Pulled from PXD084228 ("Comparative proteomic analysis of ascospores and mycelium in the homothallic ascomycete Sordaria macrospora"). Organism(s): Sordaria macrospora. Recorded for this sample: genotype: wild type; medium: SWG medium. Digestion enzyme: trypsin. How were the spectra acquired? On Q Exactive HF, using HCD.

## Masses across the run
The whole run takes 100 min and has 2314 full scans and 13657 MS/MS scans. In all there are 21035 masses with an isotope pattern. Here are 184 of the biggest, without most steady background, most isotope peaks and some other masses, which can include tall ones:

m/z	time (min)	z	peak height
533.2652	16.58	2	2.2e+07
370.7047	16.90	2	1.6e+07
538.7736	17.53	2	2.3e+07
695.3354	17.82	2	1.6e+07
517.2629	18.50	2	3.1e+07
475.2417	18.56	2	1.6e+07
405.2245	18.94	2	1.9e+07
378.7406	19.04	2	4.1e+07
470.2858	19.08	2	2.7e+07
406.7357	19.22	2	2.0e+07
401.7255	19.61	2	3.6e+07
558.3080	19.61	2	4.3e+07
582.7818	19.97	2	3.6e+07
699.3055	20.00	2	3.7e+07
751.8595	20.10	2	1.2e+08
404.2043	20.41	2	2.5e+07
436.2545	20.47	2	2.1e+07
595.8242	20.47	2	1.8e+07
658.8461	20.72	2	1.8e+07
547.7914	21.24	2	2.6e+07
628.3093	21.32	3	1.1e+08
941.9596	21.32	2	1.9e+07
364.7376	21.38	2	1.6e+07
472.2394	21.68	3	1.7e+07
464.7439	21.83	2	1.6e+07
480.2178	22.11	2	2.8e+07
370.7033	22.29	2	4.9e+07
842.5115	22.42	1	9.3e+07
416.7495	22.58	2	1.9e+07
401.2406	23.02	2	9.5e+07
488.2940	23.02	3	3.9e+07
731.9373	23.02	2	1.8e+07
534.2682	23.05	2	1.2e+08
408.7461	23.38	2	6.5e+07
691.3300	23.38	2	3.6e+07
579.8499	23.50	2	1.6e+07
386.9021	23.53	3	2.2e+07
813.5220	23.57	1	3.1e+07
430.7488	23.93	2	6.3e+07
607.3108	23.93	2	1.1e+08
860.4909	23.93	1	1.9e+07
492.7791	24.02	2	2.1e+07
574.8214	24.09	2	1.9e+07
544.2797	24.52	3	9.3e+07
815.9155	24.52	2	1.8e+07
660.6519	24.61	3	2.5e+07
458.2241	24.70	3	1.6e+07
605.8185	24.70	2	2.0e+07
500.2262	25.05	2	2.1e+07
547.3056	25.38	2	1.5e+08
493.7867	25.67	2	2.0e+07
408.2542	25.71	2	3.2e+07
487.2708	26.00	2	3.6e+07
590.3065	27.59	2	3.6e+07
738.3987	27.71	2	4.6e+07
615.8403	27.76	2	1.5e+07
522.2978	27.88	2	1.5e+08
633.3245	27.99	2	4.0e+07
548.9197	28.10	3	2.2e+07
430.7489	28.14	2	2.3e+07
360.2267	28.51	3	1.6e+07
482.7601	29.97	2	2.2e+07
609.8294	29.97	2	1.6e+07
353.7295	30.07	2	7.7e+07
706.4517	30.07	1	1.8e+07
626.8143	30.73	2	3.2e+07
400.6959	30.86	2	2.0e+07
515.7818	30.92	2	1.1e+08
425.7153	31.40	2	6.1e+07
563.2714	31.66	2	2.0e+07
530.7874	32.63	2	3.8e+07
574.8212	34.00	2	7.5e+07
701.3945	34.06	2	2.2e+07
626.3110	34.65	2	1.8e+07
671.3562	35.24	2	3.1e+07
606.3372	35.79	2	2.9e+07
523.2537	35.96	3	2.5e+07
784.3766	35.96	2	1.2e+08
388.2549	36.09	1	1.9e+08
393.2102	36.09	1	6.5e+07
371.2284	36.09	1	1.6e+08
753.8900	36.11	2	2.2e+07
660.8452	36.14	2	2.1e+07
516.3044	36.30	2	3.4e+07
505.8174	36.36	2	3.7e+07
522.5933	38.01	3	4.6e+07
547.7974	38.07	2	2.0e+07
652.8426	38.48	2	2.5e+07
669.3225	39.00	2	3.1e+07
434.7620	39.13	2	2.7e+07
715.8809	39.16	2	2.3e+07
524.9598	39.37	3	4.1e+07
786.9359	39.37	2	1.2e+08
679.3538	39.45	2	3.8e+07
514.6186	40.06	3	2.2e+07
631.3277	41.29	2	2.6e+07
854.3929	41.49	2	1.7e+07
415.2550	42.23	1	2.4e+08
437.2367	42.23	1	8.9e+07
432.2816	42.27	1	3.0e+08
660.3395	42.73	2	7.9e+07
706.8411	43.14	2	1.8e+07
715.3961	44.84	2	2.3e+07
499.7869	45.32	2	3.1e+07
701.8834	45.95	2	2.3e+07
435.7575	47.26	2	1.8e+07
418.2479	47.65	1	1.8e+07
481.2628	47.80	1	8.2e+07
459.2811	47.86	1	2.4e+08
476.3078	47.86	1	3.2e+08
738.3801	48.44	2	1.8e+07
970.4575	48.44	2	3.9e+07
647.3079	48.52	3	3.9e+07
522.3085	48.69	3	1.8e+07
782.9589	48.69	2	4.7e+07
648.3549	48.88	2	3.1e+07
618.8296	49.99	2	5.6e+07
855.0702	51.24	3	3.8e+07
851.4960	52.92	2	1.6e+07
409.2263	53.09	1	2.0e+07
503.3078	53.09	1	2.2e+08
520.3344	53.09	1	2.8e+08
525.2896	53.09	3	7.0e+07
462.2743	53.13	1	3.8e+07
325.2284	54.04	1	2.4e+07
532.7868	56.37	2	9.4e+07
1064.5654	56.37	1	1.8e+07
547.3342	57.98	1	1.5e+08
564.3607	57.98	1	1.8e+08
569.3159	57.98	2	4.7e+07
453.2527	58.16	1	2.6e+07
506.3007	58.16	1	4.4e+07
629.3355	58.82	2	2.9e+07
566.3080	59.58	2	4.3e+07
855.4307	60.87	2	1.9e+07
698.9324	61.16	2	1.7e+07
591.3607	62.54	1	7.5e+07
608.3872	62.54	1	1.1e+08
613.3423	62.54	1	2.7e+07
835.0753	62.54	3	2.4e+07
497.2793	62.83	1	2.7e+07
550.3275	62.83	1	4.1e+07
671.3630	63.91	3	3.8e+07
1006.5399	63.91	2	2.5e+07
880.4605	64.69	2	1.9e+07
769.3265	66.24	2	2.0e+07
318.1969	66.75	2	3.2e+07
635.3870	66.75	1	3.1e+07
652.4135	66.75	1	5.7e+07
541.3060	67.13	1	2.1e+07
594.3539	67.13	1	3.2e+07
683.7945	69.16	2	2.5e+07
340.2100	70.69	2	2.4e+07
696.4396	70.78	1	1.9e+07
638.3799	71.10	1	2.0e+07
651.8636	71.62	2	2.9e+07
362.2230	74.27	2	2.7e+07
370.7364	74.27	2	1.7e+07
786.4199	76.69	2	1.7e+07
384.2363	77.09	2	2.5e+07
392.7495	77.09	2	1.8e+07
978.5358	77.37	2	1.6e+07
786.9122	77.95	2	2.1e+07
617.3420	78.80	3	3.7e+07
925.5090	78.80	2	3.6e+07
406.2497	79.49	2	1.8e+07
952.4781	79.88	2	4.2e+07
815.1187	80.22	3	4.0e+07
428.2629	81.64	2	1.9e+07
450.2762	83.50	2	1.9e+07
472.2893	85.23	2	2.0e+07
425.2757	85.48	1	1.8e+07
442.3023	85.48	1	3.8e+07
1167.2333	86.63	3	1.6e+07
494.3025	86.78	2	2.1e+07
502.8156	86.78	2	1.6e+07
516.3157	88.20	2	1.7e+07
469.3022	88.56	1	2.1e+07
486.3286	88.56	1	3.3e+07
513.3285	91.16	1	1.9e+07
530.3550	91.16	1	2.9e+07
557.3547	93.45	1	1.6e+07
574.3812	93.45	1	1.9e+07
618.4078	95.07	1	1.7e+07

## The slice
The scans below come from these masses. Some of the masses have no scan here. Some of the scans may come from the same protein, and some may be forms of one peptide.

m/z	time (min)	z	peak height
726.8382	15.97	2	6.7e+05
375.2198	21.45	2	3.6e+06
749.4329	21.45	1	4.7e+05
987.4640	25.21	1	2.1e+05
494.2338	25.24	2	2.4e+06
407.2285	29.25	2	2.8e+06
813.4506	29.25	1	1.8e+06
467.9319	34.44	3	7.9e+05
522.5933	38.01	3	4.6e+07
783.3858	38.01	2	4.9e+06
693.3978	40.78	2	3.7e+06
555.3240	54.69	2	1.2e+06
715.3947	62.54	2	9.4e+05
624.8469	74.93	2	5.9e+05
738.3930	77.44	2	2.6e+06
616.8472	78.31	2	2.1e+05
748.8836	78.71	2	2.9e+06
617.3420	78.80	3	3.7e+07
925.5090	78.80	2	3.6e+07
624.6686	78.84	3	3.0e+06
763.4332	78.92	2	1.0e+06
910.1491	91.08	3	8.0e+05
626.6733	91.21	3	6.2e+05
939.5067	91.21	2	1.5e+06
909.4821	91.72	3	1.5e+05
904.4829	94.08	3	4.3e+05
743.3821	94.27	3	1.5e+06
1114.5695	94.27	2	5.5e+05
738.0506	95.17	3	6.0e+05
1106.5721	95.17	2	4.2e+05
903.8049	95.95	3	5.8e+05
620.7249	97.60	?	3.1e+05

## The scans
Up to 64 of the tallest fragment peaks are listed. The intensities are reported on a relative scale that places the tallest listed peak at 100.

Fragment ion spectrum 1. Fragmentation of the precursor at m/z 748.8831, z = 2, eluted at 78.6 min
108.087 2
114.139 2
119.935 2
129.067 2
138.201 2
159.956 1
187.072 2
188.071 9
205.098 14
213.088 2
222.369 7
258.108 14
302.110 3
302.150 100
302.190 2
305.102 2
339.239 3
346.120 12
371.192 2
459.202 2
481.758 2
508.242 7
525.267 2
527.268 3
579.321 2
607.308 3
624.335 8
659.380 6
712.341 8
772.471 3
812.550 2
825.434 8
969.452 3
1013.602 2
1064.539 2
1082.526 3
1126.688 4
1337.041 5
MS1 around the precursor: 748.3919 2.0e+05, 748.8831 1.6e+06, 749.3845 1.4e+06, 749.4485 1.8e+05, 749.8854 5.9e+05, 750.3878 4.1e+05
Best match: QEPLGVC(+57.02)GQIIPW
Estimated probability: 99%
Protein: Aldehyde dehydrogenase (SMACR_08869, A0A8S8ZEQ2)
Peak annotations:
ion	m/z
y2	302.15
b2	258.11
y1	205.10
C(+57.02)GQ internal	346.12
b6	624.34
b5-NH3	508.24
b9	969.45
PLGVC(+57.02) internal	527.27
b10	1082.53
b6-NH3	607.31
C(+57.02)GQI internal	459.20
b5	525.27

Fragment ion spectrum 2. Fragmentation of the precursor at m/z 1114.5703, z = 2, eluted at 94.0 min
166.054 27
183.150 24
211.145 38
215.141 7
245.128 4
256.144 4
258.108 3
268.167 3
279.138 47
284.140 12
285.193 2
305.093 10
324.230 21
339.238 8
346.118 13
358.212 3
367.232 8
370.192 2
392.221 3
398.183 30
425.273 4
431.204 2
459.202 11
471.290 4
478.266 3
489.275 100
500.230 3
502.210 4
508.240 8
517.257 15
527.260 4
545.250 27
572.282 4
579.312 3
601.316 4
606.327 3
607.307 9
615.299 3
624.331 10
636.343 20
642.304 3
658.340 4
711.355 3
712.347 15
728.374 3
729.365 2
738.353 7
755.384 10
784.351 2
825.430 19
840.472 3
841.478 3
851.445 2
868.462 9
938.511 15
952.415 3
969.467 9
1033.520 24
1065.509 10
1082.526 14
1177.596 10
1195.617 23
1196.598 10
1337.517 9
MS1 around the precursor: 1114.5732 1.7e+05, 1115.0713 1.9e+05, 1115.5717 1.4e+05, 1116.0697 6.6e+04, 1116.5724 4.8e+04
Relative to scan 1, the neutral mass is about 731.37 Da heavier. Recurring here: that scan's b2, b6 and b10. Shifted by that mass: that scan's y2 to 1033.52 (y8 here).
Best match: QEPLGVC(+57.02)GQIIPWNFPLLM(+15.99)
Estimated probability: 99%
Protein: Aldehyde dehydrogenase (SMACR_08869, A0A8S8ZEQ2)
Peak annotations:
ion	m/z
y4	489.28
y2	279.14
PL internal	211.15
PWN internal	398.18
y1	166.05
PWNF internal	545.25
y8	1033.52
PL-CO internal	183.15
b11	1195.62
IIP internal	324.23
y5	636.34
b10	1082.53
C(+57.02)GQ internal	346.12
PW internal	284.14
C(+57.02)GQI internal	459.20
b11-H2O	1177.60
PWNFPL internal	755.38
b10-NH3	1065.51
b6	624.33
b6-NH3	607.31
b5-NH3	508.24
PLGV internal	367.23
y2-CH4SO	215.14
FP internal	245.13
y4-CH4SO	425.27
PW-CO internal	256.14
PLG internal	268.17
b9-NH3	952.42
PWNFP internal	642.30
y3	392.22
b2	258.11
FPL internal	358.21
b6-H2O	606.33

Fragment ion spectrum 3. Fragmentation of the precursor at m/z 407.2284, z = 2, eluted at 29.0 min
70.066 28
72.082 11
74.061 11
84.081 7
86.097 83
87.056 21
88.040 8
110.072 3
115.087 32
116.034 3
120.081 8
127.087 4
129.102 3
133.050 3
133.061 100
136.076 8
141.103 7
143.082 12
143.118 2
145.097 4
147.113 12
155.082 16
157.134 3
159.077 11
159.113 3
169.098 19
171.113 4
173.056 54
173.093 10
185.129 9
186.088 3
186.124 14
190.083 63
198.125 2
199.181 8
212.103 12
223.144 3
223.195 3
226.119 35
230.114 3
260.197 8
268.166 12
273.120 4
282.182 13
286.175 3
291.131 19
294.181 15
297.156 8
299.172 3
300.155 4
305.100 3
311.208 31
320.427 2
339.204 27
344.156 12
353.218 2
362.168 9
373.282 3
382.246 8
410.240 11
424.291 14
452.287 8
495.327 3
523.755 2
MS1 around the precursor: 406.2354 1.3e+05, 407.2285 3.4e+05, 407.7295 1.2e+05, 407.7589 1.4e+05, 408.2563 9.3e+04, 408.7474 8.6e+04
Best match: IGPALATGN
Estimated probability: 99%
Protein: Aldehyde dehydrogenase (SMACR_08869, A0A8S8ZEQ2)
Peak annotations:
ion	m/z
y1	133.06
L/I immonium	86.10
y2	190.08
y2-NH3	173.06
GPA internal	226.12
a4	311.21
P immonium	70.07
b4	339.20
N immonium	87.06
y3	291.13
PA internal	169.10
GP internal	155.08
a5	424.29
PAL internal	282.18
y4-H2O	344.16
b3	268.17
ATG-H2O internal	212.10
T immonium	74.06
TG internal	159.08
AT internal	173.09
y4	362.17
AL internal	185.13
b5	452.29
PA-CO internal	141.10
b2	171.11
AT-CO internal	145.10
GP-CO internal	127.09
y3-H2O	273.12
AL-CO internal	157.13
y1-NH3	116.03
LAT internal	286.18
ATG internal	230.11
PALA internal	353.22
a2	143.12

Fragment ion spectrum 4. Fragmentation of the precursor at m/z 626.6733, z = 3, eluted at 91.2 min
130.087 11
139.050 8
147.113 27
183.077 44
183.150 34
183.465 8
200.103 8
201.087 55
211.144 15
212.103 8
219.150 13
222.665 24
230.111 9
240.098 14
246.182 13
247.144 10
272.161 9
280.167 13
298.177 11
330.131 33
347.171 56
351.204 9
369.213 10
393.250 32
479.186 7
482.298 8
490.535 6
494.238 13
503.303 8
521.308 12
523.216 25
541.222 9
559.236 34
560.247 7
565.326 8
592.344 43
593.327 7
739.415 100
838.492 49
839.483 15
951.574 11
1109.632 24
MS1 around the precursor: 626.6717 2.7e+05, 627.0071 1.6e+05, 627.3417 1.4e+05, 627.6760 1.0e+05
Best match: (+27.99)-TAEQTPLSALVFAQFVK
Estimated probability: 90%
Protein: Aldehyde dehydrogenase (SMACR_08869, A0A8S8ZEQ2)
Peak annotations:
ion	m/z
y6	739.42
FAQ internal	347.17
b2	201.09
y7	838.49
b2-H2O	183.08
y5	592.34
b5	559.24
PL-CO internal	183.15
b3	330.13
y3	393.25
y1	147.11
y10	1109.63
PL internal	211.14
y2	246.18
VF-CO internal	219.15
PLS-H2O internal	280.17
FAQF internal	494.24
y4	521.31
PLS internal	298.18
y1-NH3	130.09
y8	951.57
PLSA internal	369.21
VF internal	247.14
LSA internal	272.16
b5-H2O	541.22
PLSAL internal	482.30
AQ internal	200.10

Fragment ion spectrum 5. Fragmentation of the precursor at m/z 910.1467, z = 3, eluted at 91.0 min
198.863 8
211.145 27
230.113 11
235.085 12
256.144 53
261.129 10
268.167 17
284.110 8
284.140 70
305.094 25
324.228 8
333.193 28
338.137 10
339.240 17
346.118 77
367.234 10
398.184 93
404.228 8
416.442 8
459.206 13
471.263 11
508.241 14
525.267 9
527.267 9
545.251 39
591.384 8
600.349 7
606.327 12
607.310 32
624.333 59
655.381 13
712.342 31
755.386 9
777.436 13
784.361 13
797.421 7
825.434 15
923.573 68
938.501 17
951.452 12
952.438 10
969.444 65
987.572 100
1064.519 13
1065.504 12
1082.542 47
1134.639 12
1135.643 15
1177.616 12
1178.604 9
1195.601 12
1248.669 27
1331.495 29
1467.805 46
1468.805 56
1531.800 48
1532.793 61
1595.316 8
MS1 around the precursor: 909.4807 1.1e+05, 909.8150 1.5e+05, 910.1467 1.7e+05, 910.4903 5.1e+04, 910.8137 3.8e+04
Best match: QEPLGVC(+57.02)GQIIPWNFPLLM(+15.99)LAWK via the M+2 peak
Estimated probability: 90%
Lower-ranked matches: QEPLGVC(+57.02)GQIIPWN(+0.98)FPLLM(+15.99)LAWK via the M+1 peak [5%]
A deamidated peptide is hard to tell from a heavier isotope of the unmodified one.
Protein: Aldehyde dehydrogenase (SMACR_08869, A0A8S8ZEQ2)
Peak annotations (top candidate):
ion	m/z
y8	987.57
PWN internal	398.18
C(+57.02)GQ internal	346.12
y8-CH4SO	923.57
b9	969.44
y12 13C	1532.79
b6	624.33
y12-CH4SO 13C	1468.81
y12	1531.80
b10	1082.54
y12-CH4SO	1467.81
PWNF internal	545.25
b6-NH3	607.31
y2	333.19
y10	1248.67
PLG internal	268.17
y9 13C	1135.64
b5-NH3	508.24
b7	784.36
PLLM(+15.99)LA internal	655.38
y6	777.44
b10-H2O	1064.52
b6-H2O	606.33
b11	1195.60
y9	1134.64
b11-H2O	1177.62
b9-H2O	951.45
b10-NH3	1065.50
a2	230.11
PLLM(+15.99) internal	471.26
PLGV internal	367.23
b3-NH3	338.14
PLGVC(+57.02) internal	527.27
b11-NH3	1178.60
PWNFPL internal	755.39
b5	525.27
y3	404.23
IIP internal	324.23
y5-CH4SO	600.35

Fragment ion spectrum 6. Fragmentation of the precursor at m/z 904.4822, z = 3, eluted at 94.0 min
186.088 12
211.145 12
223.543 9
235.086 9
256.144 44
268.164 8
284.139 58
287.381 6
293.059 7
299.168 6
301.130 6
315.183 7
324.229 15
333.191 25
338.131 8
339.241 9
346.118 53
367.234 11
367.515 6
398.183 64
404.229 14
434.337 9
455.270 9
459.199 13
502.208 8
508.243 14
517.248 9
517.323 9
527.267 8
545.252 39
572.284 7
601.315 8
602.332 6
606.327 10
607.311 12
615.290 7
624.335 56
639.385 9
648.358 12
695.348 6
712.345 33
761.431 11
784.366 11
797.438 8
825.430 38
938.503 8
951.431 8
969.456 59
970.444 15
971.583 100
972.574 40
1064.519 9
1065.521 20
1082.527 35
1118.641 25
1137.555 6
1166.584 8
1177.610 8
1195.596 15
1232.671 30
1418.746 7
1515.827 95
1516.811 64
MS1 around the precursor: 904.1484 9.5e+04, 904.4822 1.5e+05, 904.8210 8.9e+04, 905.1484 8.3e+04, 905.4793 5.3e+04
Best match: QEPLGVC(+57.02)GQIIPWNFPLLMLAWK via the M+1 peak
Estimated probability: 98%
Protein: Aldehyde dehydrogenase (SMACR_08869, A0A8S8ZEQ2)
Peak annotations:
ion	m/z
y8	971.58
y12	1515.83
PWN internal	398.18
b9	969.46
PW internal	284.14
b6	624.34
C(+57.02)GQ internal	346.12
PW-CO internal	256.14
PWNF internal	545.25
b10	1082.53
y10	1232.67
y2	333.19
y9	1118.64
b10-NH3	1065.52
IIP internal	324.23
b11	1195.60
b5-NH3	508.24
y3	404.23
C(+57.02)GQI internal	459.20
b6-NH3	607.31
GQ internal	186.09
y5	648.36
PL internal	211.15
b7	784.37
y6	761.43
PLGV internal	367.23
b6-H2O	606.33
b10-H2O	1064.52
PLLMLA internal	639.39
y4	517.32
PLLM internal	455.27
b11-H2O	1177.61
b3-NH3	338.13
PLGVC(+57.02) internal	527.27
b9-H2O	951.43
PLG internal	268.16
y11	1418.75
y2-H2O	315.18
WN internal	301.13
GQI internal	299.17

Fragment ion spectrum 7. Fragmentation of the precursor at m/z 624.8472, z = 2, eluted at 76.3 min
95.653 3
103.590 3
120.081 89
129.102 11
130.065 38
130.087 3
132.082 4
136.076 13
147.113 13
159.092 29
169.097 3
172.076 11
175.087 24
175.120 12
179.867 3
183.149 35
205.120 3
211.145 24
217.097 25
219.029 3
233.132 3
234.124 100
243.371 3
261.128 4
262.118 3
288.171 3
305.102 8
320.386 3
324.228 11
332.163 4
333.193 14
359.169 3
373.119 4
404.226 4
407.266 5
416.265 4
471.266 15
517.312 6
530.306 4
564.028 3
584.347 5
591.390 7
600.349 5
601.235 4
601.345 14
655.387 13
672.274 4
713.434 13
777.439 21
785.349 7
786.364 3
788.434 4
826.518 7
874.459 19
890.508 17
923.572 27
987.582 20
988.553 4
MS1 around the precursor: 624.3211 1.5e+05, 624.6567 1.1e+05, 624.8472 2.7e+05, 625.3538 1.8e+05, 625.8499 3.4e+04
Best match: NFPLLM(+15.99)LAWK
Estimated probability: 99%
Protein: Aldehyde dehydrogenase (SMACR_08869, A0A8S8ZEQ2)
Peak annotations:
ion	m/z
a2	234.12
F immonium	120.08
PL-CO internal	183.15
W immonium	159.09
y8-CH4SO	923.57
PL internal	211.15
y6	777.44
y8	987.58
y7	890.51
y2	333.19
PLLM(+15.99)LA internal	655.39
y6-CH4SO	713.43
y1	147.11
y1-H2O	129.10
PLL internal	324.23
y7-CH4SO	826.52
y4	517.31
y5-CH4SO	600.35
PLLM(+15.99)L internal	584.35
M(+15.99)LA internal	332.16
y3	404.23
LM(+15.99) internal	261.13
b2	262.12
b3	359.17
y1-NH3	130.09
LM(+15.99)-CO internal	233.13

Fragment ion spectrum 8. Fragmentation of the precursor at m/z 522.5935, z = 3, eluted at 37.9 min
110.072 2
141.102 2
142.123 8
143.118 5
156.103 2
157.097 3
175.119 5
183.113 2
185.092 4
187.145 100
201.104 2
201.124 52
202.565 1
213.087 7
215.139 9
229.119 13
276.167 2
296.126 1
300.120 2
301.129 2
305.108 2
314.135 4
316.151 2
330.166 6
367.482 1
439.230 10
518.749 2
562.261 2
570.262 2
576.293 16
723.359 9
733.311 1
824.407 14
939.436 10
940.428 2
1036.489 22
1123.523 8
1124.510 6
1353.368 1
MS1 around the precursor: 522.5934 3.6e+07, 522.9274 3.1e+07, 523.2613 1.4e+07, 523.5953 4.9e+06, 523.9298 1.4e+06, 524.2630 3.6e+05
Best match: TIDISPDTFHYTR
Estimated probability: 99%
Protein: Aldehyde dehydrogenase (SMACR_08869, A0A8S8ZEQ2)
Peak annotations:
ion	m/z
a2	187.15
IS internal	201.12
y8	1036.49
y4	576.29
y6	824.41
ID internal	229.12
y3	439.23
y7	939.44
b2	215.14
y5	723.36
y9	1123.52
PD internal	213.09
b3	330.17
y1	175.12
PDT internal	314.14
SP internal	185.09
SP-CO internal	157.10
SPD internal	300.12
y2	276.17
DIS internal	316.15
HY internal	301.13
y9 2+	562.26
H immonium	110.07
y8 2+	518.75
IS-H2O internal	183.11
PDT-H2O internal	296.13

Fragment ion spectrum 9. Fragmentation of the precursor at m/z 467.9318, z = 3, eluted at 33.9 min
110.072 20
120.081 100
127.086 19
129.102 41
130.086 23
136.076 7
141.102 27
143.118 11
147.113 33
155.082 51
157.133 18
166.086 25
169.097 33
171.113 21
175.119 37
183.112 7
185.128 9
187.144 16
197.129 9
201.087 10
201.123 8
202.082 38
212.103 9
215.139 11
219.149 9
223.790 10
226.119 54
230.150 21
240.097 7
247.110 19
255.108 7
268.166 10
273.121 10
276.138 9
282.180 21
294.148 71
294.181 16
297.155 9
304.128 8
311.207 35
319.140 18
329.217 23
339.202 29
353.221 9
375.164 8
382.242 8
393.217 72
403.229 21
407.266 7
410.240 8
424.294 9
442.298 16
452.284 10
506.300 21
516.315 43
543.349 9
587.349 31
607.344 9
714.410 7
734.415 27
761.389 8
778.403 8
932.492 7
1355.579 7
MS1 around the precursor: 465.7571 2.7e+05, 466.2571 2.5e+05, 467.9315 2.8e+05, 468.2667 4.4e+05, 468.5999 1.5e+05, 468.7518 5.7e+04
Compared with scan 3, this peptide measures about 588.33 Da heavier. Shared peaks include that scan's b2, b3, b4 and b5. Shifted by that mass: that scan's y2 to 778.40 (y7 here).
Best match: IGPALATGNTIVM(+15.99)K
Estimated probability: 99%
Protein: Aldehyde dehydrogenase (SMACR_08869, A0A8S8ZEQ2)
Peak annotations:
ion	m/z
y3	393.22
y2	294.15
GPA internal	226.12
y1-H2O	129.10
a4	311.21
y1	147.11
b4	339.20
y3-CH4SO	329.22
y1-NH3	130.09
y4	506.30
b2	171.11
y2-CH4SO	230.15
PAL internal	282.18
y4-CH4SO	442.30
a2	143.12
TGN internal	273.12
b3	268.17
b5	452.28
a5	424.29
y2-H2O	276.14
y5	607.34
y5-CH4SO	543.35
y7	778.40
y7-NH3	761.39
y9-H2O	932.49
TGN-H2O internal	255.11
y7-CH4SO	714.41
Looks chimeric with: SNFALLDR/2 at m/z 468.25, with y1 175.12, b2 202.08, y3 403.23, y4 516.32, y5 587.35, y6 734.42

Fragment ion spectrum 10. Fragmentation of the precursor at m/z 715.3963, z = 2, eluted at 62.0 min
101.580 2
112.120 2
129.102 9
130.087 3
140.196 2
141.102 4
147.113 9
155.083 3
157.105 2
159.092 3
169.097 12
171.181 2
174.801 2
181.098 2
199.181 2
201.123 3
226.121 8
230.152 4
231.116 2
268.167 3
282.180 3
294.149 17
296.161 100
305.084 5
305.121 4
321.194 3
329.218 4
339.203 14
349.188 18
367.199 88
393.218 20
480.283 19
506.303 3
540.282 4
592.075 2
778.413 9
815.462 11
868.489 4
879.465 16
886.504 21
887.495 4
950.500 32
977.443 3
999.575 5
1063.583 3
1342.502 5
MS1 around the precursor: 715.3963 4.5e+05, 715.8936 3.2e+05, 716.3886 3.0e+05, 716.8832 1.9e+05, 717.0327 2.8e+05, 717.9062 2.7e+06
Relative to scan 9, this peptide measures about 28.00 Da heavier. Recurring here: scan 9's y1, y2, y3, y4 and y7. Moved by the same mass: that scan's b4 to 367.20, b5 to 480.28.
Best match: (+27.99)-IGPALATGNTIVM(+15.99)K
Estimated probability: 90%
Protein: Aldehyde dehydrogenase (SMACR_08869, A0A8S8ZEQ2)
Peak annotations:
ion	m/z
b3	296.16
b4	367.20
y9	950.50
y9-CH4SO	886.50
y3	393.22
b5	480.28
b4-H2O	349.19
y2	294.15
y8	879.47
a4	339.20
PA internal	169.10
y8-CH4SO	815.46
y1	147.11
y1-H2O	129.10
y7	778.41
GPA internal	226.12
PA-CO internal	141.10
y3-CH4SO	329.22
y2-CH4SO	230.15
GP internal	155.08
a3	268.17
y10	1063.58
y1-NH3	130.09
y4	506.30
PAL internal	282.18
b2-H2O	181.10

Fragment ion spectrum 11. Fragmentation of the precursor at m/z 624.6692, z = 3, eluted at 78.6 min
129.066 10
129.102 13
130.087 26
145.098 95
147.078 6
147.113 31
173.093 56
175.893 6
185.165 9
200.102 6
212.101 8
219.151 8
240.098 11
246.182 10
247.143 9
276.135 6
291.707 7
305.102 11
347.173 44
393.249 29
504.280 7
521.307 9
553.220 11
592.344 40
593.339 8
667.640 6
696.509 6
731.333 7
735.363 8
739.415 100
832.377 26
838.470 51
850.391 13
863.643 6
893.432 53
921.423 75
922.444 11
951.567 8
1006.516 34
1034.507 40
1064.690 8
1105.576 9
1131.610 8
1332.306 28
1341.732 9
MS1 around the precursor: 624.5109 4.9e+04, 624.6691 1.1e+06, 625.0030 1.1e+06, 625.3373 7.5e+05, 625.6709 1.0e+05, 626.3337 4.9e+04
Relative to scan 4, the neutral mass is about 6.01 Da lighter. Recurring here: scan 4's y1, y2, y3, y4, y5, y6 and y8. Shifted by that mass: that scan's b5 to 553.22.
Best match: TAEQTPLSALVFAQFVK with a sodium ion in place of a proton (+21.982 Da); the site is not settled
Estimated probability: 90%
Protein: Aldehyde dehydrogenase (SMACR_08869, A0A8S8ZEQ2)
Peak annotations:
ion	m/z
y6	739.42
a2	145.10
b9	921.42
b2	173.09
a9	893.43
y7	838.47
FAQ internal	347.17
b10	1034.51
y5	592.34
a10	1006.52
y1	147.11
y3	393.25
y1-NH3	130.09
b8-H2O	832.38
b8	850.39
y1-H2O	129.10
b5	553.22
y2	246.18
y4	521.31
VF internal	247.14
VF-CO internal	219.15
y8	951.57
y4-NH3	504.28
QF internal	276.14
AQ internal	200.10

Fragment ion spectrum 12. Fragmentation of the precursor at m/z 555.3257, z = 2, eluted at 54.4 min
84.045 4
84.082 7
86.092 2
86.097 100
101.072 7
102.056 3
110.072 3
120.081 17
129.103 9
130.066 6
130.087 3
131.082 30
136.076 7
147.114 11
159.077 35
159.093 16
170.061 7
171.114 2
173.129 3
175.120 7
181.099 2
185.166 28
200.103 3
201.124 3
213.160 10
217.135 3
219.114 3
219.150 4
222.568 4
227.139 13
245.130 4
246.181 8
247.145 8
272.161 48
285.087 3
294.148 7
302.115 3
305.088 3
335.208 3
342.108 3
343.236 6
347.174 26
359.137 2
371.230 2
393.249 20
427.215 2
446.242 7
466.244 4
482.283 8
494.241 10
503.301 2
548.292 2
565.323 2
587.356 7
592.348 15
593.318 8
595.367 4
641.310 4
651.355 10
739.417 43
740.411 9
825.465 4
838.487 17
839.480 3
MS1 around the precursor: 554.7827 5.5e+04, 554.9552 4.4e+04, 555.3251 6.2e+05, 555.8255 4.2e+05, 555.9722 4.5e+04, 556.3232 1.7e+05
Relative to scan 11, this peptide measures about 762.35 Da lighter. The peaks in common include that scan's y1, y2, y3, y5, y6 and y7. Moved by the same mass: scan 11's b9 to 159.08 (b2 here), b10 to 272.16 (b3 here).
Best match: SALVFAQFVK
Estimated probability: 99%
Protein: Aldehyde dehydrogenase (SMACR_08869, A0A8S8ZEQ2)
Peak annotations:
ion	m/z
L/I immonium	86.10
b3	272.16
y6	739.42
b2	159.08
a2	131.08
LV-CO internal	185.17
FAQ internal	347.17
y3	393.25
F immonium	120.08
y7	838.49
y5	592.35
y1	147.11
LV internal	213.16
FAQF internal	494.24
y1-H2O	129.10
y2	246.18
VF internal	247.15
VFAQ internal	446.24
Q immonium	101.07
K-NH3 immonium	84.08
a4	343.24
VF-CO internal	219.15
Q-NH3 immonium	84.05
AQ internal	200.10
y1-NH3	130.09
FA internal	219.11
b4	371.23
y9-NH3 2+	503.30

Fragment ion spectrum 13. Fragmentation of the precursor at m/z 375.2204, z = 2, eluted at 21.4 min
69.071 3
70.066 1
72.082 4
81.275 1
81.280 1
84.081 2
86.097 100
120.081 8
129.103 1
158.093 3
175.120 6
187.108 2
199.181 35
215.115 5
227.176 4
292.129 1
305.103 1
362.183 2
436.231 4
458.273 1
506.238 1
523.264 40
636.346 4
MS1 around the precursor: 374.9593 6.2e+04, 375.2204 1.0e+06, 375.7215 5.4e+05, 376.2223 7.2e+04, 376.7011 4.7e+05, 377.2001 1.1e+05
Best match: IISGFGR
Estimated probability: 98%
Protein: Aldehyde dehydrogenase (SMACR_08869, A0A8S8ZEQ2)
Peak annotations:
ion	m/z
L/I immonium	86.10
y5	523.26
a2	199.18
F immonium	120.08
y1	175.12
y2-NH3	215.12
y4	436.23
b2	227.18
y6	636.35
y1-NH3	158.09
y3-NH3	362.18
SGF internal	292.13
y5-NH3	506.24

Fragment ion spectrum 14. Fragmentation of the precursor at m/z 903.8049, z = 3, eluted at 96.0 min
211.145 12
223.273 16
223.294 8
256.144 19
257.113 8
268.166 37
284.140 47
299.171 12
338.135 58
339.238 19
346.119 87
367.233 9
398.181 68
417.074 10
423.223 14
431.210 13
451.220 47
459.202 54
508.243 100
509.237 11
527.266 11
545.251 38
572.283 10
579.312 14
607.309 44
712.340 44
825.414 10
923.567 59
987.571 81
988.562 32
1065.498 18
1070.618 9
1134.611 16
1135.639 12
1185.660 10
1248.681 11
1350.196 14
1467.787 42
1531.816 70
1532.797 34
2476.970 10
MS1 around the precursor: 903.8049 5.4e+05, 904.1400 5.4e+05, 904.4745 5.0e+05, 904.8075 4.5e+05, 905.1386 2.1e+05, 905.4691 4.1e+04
Best match: (-17.03)-QEPLGVC(+57.02)GQIIPWNFPLLM(+15.99)LAWK
Estimated probability: 90%
Protein: Aldehyde dehydrogenase (SMACR_08869, A0A8S8ZEQ2)
Peak annotations:
ion	m/z
b5	508.24
C(+57.02)GQ internal	346.12
y8	987.57
y12	1531.82
PWN internal	398.18
y8-CH4SO	923.57
b3	338.14
C(+57.02)GQI internal	459.20
b4	451.22
b6	607.31
PWNF internal	545.25
PLG internal	268.17
b10	1065.50
a6	579.31
a4	423.22
GQI internal	299.17
y10	1248.68
PLGVC(+57.02) internal	527.27
PLGV internal	367.23

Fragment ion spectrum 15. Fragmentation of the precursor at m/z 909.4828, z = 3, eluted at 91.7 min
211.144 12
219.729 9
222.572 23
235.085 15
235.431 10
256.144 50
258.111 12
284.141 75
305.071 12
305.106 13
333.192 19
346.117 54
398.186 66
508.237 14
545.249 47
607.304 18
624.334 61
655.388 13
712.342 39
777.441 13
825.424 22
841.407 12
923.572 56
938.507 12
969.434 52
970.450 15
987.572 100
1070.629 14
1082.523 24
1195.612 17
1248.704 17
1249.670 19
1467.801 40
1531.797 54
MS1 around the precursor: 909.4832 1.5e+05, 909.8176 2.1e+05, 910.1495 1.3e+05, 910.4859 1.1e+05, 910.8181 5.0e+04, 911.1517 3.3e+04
Compared with scan 14, the neutral mass is about 17.03 Da heavier. The peaks in common include scan 14's y8, y10 and y12. Shifted by that mass: that scan's b6 to 624.33, b10 to 1082.52.
Best match: QEPLGVC(+57.02)GQIIPWNFPLLM(+15.99)LAWK
Estimated probability: 90%
Protein: Aldehyde dehydrogenase (SMACR_08869, A0A8S8ZEQ2)
Peak annotations:
ion	m/z
y8	987.57
b6	624.33
y8-CH4SO	923.57
y12	1531.80
C(+57.02)GQ internal	346.12
b9	969.43
PWNF internal	545.25
b10	1082.52
y2	333.19
b6-NH3	607.30
y10	1248.70
b11	1195.61
b5-NH3	508.24
PLLM(+15.99)LA internal	655.39
y6	777.44
b2	258.11

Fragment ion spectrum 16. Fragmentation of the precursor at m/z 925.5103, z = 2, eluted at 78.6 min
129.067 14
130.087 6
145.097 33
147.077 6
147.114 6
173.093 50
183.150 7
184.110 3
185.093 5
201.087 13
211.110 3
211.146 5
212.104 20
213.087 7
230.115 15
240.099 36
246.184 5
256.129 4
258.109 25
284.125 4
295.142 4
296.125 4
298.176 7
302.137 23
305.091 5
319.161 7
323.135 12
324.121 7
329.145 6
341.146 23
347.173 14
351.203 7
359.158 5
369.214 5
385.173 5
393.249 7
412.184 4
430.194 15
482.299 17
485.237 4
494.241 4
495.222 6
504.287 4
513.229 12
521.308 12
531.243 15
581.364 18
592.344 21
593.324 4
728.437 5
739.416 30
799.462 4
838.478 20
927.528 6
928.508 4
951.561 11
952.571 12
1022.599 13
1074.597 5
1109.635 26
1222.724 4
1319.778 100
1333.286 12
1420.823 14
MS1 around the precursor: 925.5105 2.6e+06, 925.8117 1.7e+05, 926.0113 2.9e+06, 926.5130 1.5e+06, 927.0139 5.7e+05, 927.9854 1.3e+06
Compared with scan 11, this peptide measures about 21.98 Da lighter. Recurring here: that scan's y1, y2, y3, y4, y5, y6, y7 and y8. Shifted by that mass: scan 11's b5 to 531.24.
Best match: TAEQTPLSALVFAQFVK
Estimated probability: 99%
Protein: Aldehyde dehydrogenase (SMACR_08869, A0A8S8ZEQ2)
Peak annotations:
ion	m/z
y12	1319.78
b2	173.09
EQ-H2O internal	240.10
a2	145.10
y6	739.42
y10	1109.64
EQ internal	258.11
b3	302.14
EQT-H2O internal	341.15
y5	592.34
QT-H2O internal	212.10
y7	838.48
PLSALV internal	581.36
PLSAL internal	482.30
b5	531.24
QT internal	230.12
b4	430.19
y13	1420.82
FAQ internal	347.17
AE internal	201.09
y9	1022.60
b5-H2O	513.23
y4	521.31
y8 13C	952.57
y8	951.56
PLS internal	298.18
y3	393.25
PL-CO internal	183.15
y1	147.11
AEQ internal	329.15
y1-NH3	130.09
PLSA internal	369.21
PL internal	211.15
y2	246.18
EQT internal	359.16
y11	1222.72
b3-H2O	284.13
y4-NH3	504.29
FAQF internal	494.24
b4-H2O	412.18

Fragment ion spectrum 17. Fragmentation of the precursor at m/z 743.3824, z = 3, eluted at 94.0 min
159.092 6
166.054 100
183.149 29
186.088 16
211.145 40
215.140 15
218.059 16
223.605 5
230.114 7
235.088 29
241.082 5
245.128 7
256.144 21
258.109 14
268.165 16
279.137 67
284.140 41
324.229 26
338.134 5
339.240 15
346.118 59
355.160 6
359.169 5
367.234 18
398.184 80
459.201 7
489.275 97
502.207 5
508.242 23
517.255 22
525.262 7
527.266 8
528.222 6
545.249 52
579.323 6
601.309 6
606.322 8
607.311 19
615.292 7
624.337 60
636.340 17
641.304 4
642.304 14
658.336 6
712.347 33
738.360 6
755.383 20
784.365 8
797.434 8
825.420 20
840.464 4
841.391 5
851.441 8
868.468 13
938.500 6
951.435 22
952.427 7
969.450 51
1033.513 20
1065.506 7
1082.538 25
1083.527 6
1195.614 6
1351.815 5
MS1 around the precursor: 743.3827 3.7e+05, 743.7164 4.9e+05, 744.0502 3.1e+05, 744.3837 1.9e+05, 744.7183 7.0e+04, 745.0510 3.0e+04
The same neutral mass as scan 2, in a different charge state and at about the same time. Recurring here: scan 2's b6, b10, b11, y1, y2, y4, y5 and y8.
Best match: QEPLGVC(+57.02)GQIIPWNFPLLM(+15.99)
Estimated probability: 99%
Protein: Aldehyde dehydrogenase (SMACR_08869, A0A8S8ZEQ2)
Peak annotations:
ion	m/z
y1	166.05
y4	489.28
PWN internal	398.18
y2	279.14
b6	624.34
C(+57.02)GQ internal	346.12
PWNF internal	545.25
b9	969.45
PW internal	284.14
PL internal	211.15
PL-CO internal	183.15
IIP internal	324.23
b10	1082.54
b5-NH3	508.24
b9-H2O	951.44
PW-CO internal	256.14
y8	1033.51
PWNFPL internal	755.38
b6-NH3	607.31
PLGV internal	367.23
y5	636.34
PLG internal	268.17
C(+57.02)G internal	218.06
GQ internal	186.09
y2-CH4SO	215.14
b2	258.11
PWNFP internal	642.30
PLGVC(+57.02) internal	527.27
b6-H2O	606.32
b7	784.37
b9-NH3	952.43
a2	230.11
b5	525.26
FP internal	245.13
C(+57.02)GQI internal	459.20
b10-NH3	1065.51
b11	1195.61
b3	355.16
W immonium	159.09
b3-NH3	338.13
b2-NH3	241.08
b8	841.39
NFP internal	359.17

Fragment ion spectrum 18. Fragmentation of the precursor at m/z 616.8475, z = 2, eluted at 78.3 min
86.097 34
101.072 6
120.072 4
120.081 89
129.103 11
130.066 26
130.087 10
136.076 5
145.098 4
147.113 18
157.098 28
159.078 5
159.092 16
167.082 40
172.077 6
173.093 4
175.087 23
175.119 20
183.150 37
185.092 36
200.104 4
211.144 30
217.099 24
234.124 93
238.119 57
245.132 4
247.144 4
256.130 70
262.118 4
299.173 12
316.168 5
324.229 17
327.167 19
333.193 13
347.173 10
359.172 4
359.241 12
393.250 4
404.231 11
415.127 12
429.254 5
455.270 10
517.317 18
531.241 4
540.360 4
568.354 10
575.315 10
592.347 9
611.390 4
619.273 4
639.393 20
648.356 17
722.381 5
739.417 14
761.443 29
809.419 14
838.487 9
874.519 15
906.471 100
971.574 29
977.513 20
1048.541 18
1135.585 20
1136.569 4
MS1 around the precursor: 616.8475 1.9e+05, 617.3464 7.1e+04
Against scan 7, this peptide measures about 16.00 Da lighter. The peaks in common include that scan's b2, b3, y1, y2, y3 and y4. Shifted by that mass: that scan's y6 to 761.44, y7 to 874.52, y8 to 971.57.
Best match: NFPLLMLAWK
Estimated probability: 99%
Protein: Aldehyde dehydrogenase (SMACR_08869, A0A8S8ZEQ2)
Peak annotations:
ion	m/z
a2	234.12
F immonium	120.08
L/I immonium	86.10
y6	761.44
y8	971.57
PLLMLA internal	639.39
y1	147.11
y4	517.32
PLL internal	324.23
y5	648.36
W immonium	159.09
y7	874.52
y2	333.19
y3	404.23
y1-H2O	129.10
PLLML internal	568.35
y1-NH3	130.09
PLLM internal	455.27
y2-NH3	316.17
y7-NH3 2+	429.25
b2	262.12
b3	359.17

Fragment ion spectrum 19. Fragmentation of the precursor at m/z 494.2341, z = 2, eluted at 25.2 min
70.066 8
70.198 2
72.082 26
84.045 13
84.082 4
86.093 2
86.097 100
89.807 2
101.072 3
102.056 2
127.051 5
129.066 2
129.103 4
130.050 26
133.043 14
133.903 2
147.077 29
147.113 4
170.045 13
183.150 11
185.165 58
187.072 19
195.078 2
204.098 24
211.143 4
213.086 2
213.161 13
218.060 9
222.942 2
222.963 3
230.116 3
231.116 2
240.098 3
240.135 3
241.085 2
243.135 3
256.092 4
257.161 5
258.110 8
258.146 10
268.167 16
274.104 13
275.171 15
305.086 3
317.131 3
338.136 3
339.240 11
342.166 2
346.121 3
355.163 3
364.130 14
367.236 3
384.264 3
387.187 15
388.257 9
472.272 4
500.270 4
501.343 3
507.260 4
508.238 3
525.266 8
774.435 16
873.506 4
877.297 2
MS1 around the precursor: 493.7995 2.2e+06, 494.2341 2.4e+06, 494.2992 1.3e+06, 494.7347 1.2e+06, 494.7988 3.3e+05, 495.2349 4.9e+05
Against scan 17, the neutral mass is about 1240.67 Da lighter. The peaks in common include scan 17's b2, b3 and b5.
Best match: QEPLGVC(+57.02)GQ
Estimated probability: 99%
Protein: Aldehyde dehydrogenase (SMACR_08869, A0A8S8ZEQ2)
Peak annotations:
ion	m/z
L/I immonium	86.10
y1	147.08
y1-NH3	130.05
V immonium	72.08
y2	204.10
y2-NH3	187.07
PLG internal	268.17
y3	364.13
C(cam) immonium	133.04
E-H2O immonium	84.05
PL-CO internal	183.15
C(+57.02)G internal	218.06
b5	525.27
P immonium	70.07
b2	258.11
b5-H2O	507.26
PL internal	211.14
PLGV internal	367.24
a1	101.07
b3-NH3	338.14
y3-H2O	346.12
b2-H2O	240.10
b5-NH3	508.24
b3	355.16
GVC(+57.02) internal	317.13
a2	230.12
b2-NH3	241.09
E immonium	102.06
y1-H2O	129.07

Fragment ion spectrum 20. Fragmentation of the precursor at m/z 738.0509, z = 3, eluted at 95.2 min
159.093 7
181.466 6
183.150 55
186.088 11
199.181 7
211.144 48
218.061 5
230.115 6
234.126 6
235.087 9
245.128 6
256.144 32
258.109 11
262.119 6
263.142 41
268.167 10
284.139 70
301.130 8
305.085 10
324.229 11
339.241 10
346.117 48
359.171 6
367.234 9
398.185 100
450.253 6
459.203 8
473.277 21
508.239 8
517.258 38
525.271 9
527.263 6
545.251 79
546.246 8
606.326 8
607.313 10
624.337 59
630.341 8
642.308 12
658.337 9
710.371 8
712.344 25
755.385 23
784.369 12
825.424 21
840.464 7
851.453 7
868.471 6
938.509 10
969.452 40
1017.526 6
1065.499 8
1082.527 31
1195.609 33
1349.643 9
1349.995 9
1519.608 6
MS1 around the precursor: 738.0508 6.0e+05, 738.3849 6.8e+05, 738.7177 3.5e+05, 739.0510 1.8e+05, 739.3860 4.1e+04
Against scan 17, this peptide measures about 15.99 Da lighter. Shared peaks include scan 17's b2, b5, b6, b7, b9, b10 and b11. Moved by the same mass: scan 17's y2 to 263.14, y4 to 473.28, y8 to 1017.53.
Best match: QEPLGVC(+57.02)GQIIPWNFPLLM
Estimated probability: 99%
Protein: Aldehyde dehydrogenase (SMACR_08869, A0A8S8ZEQ2)
Peak annotations:
ion	m/z
PWN internal	398.19
PWNF internal	545.25
b6	624.34
C(+57.02)GQ internal	346.12
y2	263.14
b9	969.45
b11	1195.61
b10	1082.53
PWNFPL internal	755.39
y4	473.28
b7	784.37
PWNFP internal	642.31
b2	258.11
IIP internal	324.23
b6-NH3	607.31
PLG internal	268.17
PLGV internal	367.23
b5	525.27
b10-NH3	1065.50
b6-H2O	606.33
b5-NH3	508.24
C(+57.02)GQI internal	459.20
W immonium	159.09
a2	230.12
NFP internal	359.17
y8	1017.53
PLGVC(+57.02) internal	527.26

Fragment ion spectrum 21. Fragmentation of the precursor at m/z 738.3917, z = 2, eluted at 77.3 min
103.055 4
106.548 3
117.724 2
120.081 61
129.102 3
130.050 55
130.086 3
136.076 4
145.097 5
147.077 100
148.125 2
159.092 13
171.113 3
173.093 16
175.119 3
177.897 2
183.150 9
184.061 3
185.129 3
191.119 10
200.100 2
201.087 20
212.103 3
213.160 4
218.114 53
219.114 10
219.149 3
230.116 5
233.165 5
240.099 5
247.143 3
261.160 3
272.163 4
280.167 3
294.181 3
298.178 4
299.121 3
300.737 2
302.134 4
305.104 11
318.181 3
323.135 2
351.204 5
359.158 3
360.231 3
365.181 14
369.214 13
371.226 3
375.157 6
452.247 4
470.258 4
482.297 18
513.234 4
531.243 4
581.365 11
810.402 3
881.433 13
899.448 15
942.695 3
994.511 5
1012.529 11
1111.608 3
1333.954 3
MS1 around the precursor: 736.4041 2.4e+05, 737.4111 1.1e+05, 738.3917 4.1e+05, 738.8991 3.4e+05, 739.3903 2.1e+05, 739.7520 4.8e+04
Compared with scan 16, the neutral mass is about 374.24 Da lighter. Recurring here: that scan's b2, b3 and b5. Moved by the same mass: that scan's y5 to 218.11 (y2 here), y6 to 365.18 (y3 here).
Best match: TAEQTPLSALVFAQ
Estimated probability: 99%
Protein: Aldehyde dehydrogenase (SMACR_08869, A0A8S8ZEQ2)
Peak annotations:
ion	m/z
y1	147.08
F immonium	120.08
y1-NH3	130.05
y2	218.11
y2-NH3	201.09
PLSAL internal	482.30
b2	173.09
b9	899.45
y3	365.18
PLSA internal	369.21
b9-H2O	881.43
PLSALV internal	581.37
b10	1012.53
FA internal	219.11
FA-CO internal	191.12
b10-H2O	994.51
a2	145.10
QT internal	230.12
b5-H2O	513.23
b5	531.24
LV internal	213.16
LSA internal	272.16
PLS internal	298.18
b3	302.13
QT-H2O internal	212.10
LVF internal	360.23
b8-H2O	810.40
PLS-H2O internal	280.17
b11	1111.61
EQT internal	359.16
VFA internal	318.18
VF internal	247.14
AL internal	185.13
VF-CO internal	219.15

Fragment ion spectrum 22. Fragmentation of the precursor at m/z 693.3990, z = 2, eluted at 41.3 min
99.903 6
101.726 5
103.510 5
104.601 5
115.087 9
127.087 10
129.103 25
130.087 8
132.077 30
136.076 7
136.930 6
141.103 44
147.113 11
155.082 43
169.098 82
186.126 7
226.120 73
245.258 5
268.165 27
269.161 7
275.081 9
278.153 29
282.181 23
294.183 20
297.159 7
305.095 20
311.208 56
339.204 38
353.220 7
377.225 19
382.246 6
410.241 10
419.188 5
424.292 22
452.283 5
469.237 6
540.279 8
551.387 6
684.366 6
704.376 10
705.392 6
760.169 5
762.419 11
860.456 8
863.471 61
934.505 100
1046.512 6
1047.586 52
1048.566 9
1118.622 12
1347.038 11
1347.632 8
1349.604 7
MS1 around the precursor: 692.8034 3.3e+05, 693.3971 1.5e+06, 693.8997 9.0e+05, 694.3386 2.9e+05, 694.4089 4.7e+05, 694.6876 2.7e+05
Relative to scan 9, this peptide measures about 15.99 Da lighter. The peaks in common include scan 9's b3, b4, b5 and y1. Moved by the same mass: that scan's y2 to 278.15, y3 to 377.23, y7 to 762.42.
Best match: IGPALATGNTIVMK
Estimated probability: 99%
Protein: Aldehyde dehydrogenase (SMACR_08869, A0A8S8ZEQ2)
Peak annotations:
ion	m/z
y9	934.51
GPA internal	226.12
y8	863.47
a4	311.21
y10	1047.59
b4	339.20
y2	278.15
b3	268.17
y1-H2O	129.10
PAL internal	282.18
a5	424.29
y3	377.23
y11	1118.62
y1	147.11
y7	762.42
y1-NH3	130.09
PALA internal	353.22
y6	705.39
b5	452.28

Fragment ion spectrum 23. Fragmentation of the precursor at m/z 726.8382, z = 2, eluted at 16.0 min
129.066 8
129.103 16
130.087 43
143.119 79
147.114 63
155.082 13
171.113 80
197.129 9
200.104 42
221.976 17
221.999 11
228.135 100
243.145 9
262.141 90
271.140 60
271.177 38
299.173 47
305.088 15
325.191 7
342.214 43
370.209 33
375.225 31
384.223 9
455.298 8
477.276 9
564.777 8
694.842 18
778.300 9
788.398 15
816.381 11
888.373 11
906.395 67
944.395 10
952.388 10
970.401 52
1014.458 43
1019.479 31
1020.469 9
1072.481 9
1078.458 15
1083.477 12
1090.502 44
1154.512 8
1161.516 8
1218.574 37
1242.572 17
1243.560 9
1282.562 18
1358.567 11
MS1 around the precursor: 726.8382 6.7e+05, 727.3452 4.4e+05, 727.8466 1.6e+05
Best match: VAGAAISSHM(+15.99)DIDK + a sodium ion in place of a proton (+21.982 Da) (site open)
Estimated probability: 90%
Protein: Aldehyde dehydrogenase (SMACR_08869, A0A8S8ZEQ2)
Peak annotations:
ion	m/z
b3	228.14
y2	262.14
b2	171.11
a2	143.12
y8-CH4SO	906.40
y1	147.11
AGAA internal	271.14
y8	970.40
b4	299.17
a5	342.21
b11-CH4SO	1014.46
y1-NH3	130.09
AGA internal	200.10
a4	271.18
y12-CH4SO	1218.57
b5	370.21
y3	375.23
y9-CH4SO	1019.48
precursor-CH4SO 2+	694.84
y12	1282.56
b13-CH4SO	1242.57
y1-H2O	129.10
b11	1078.46
y9	1083.48
y8-H2O	952.39
y10	1154.51
AG internal	129.07

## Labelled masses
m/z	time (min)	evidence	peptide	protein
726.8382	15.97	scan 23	VAGAAISSHM(+15.99)DIDK plus a sodium ion in place of a proton (+21.982 Da), site not determined	Aldehyde dehydrogenase (A0A8S8ZEQ2)
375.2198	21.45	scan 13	IISGFGR	Aldehyde dehydrogenase (A0A8S8ZEQ2)
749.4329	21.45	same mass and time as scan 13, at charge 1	IISGFGR	Aldehyde dehydrogenase (A0A8S8ZEQ2)
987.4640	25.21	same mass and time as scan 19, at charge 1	QEPLGVC(+57.02)GQ	Aldehyde dehydrogenase (A0A8S8ZEQ2)
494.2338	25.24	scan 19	QEPLGVC(+57.02)GQ	Aldehyde dehydrogenase (A0A8S8ZEQ2)
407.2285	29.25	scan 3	IGPALATGN	Aldehyde dehydrogenase (A0A8S8ZEQ2)
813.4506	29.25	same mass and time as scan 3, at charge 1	IGPALATGN	Aldehyde dehydrogenase (A0A8S8ZEQ2)
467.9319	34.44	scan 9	IGPALATGNTIVM(+15.99)K	Aldehyde dehydrogenase (A0A8S8ZEQ2)
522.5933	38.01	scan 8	TIDISPDTFHYTR	Aldehyde dehydrogenase (A0A8S8ZEQ2)
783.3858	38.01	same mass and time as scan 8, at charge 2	TIDISPDTFHYTR	Aldehyde dehydrogenase (A0A8S8ZEQ2)
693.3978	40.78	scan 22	IGPALATGNTIVMK	Aldehyde dehydrogenase (A0A8S8ZEQ2)
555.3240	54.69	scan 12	SALVFAQFVK	Aldehyde dehydrogenase (A0A8S8ZEQ2)
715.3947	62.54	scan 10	(+27.99)-IGPALATGNTIVM(+15.99)K	Aldehyde dehydrogenase (A0A8S8ZEQ2)
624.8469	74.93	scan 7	NFPLLM(+15.99)LAWK	Aldehyde dehydrogenase (A0A8S8ZEQ2)
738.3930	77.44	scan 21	TAEQTPLSALVFAQ	Aldehyde dehydrogenase (A0A8S8ZEQ2)
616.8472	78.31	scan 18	NFPLLMLAWK	Aldehyde dehydrogenase (A0A8S8ZEQ2)
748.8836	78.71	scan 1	QEPLGVC(+57.02)GQIIPW	Aldehyde dehydrogenase (A0A8S8ZEQ2)
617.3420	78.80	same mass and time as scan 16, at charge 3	TAEQTPLSALVFAQFVK	Aldehyde dehydrogenase (A0A8S8ZEQ2)
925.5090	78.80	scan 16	TAEQTPLSALVFAQFVK	Aldehyde dehydrogenase (A0A8S8ZEQ2)
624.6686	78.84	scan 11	TAEQTPLSALVFAQFVK plus a sodium ion in place of a proton (+21.982 Da), site not determined	Aldehyde dehydrogenase (A0A8S8ZEQ2)
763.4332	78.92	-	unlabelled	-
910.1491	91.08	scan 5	QEPLGVC(+57.02)GQIIPWNFPLLM(+15.99)LAWK via the M+2 peak	Aldehyde dehydrogenase (A0A8S8ZEQ2)
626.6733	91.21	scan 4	(+27.99)-TAEQTPLSALVFAQFVK	Aldehyde dehydrogenase (A0A8S8ZEQ2)
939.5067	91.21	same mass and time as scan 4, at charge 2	(+27.99)-TAEQTPLSALVFAQFVK	Aldehyde dehydrogenase (A0A8S8ZEQ2)
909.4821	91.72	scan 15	QEPLGVC(+57.02)GQIIPWNFPLLM(+15.99)LAWK	Aldehyde dehydrogenase (A0A8S8ZEQ2)
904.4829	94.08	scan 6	QEPLGVC(+57.02)GQIIPWNFPLLMLAWK via the M+1 peak	Aldehyde dehydrogenase (A0A8S8ZEQ2)
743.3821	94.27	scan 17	QEPLGVC(+57.02)GQIIPWNFPLLM(+15.99)	Aldehyde dehydrogenase (A0A8S8ZEQ2)
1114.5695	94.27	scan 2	QEPLGVC(+57.02)GQIIPWNFPLLM(+15.99)	Aldehyde dehydrogenase (A0A8S8ZEQ2)
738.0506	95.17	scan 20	QEPLGVC(+57.02)GQIIPWNFPLLM	Aldehyde dehydrogenase (A0A8S8ZEQ2)
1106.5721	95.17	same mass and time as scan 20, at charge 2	QEPLGVC(+57.02)GQIIPWNFPLLM	Aldehyde dehydrogenase (A0A8S8ZEQ2)
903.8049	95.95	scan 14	(-17.03)-QEPLGVC(+57.02)GQIIPWNFPLLM(+15.99)LAWK	Aldehyde dehydrogenase (A0A8S8ZEQ2)
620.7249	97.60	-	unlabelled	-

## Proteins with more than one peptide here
- Scans 1, 2, 3, 4, 5, 6, 7, 8, 9, 10, 11, 12, 13, 14, 15, 16, 17, 18, 19, 20, 21, 22 and 23: 13 peptides of Aldehyde dehydrogenase (SMACR_08869, A0A8S8ZEQ2). These scans cover residues 141-207 and 218-238 of its 494 residues.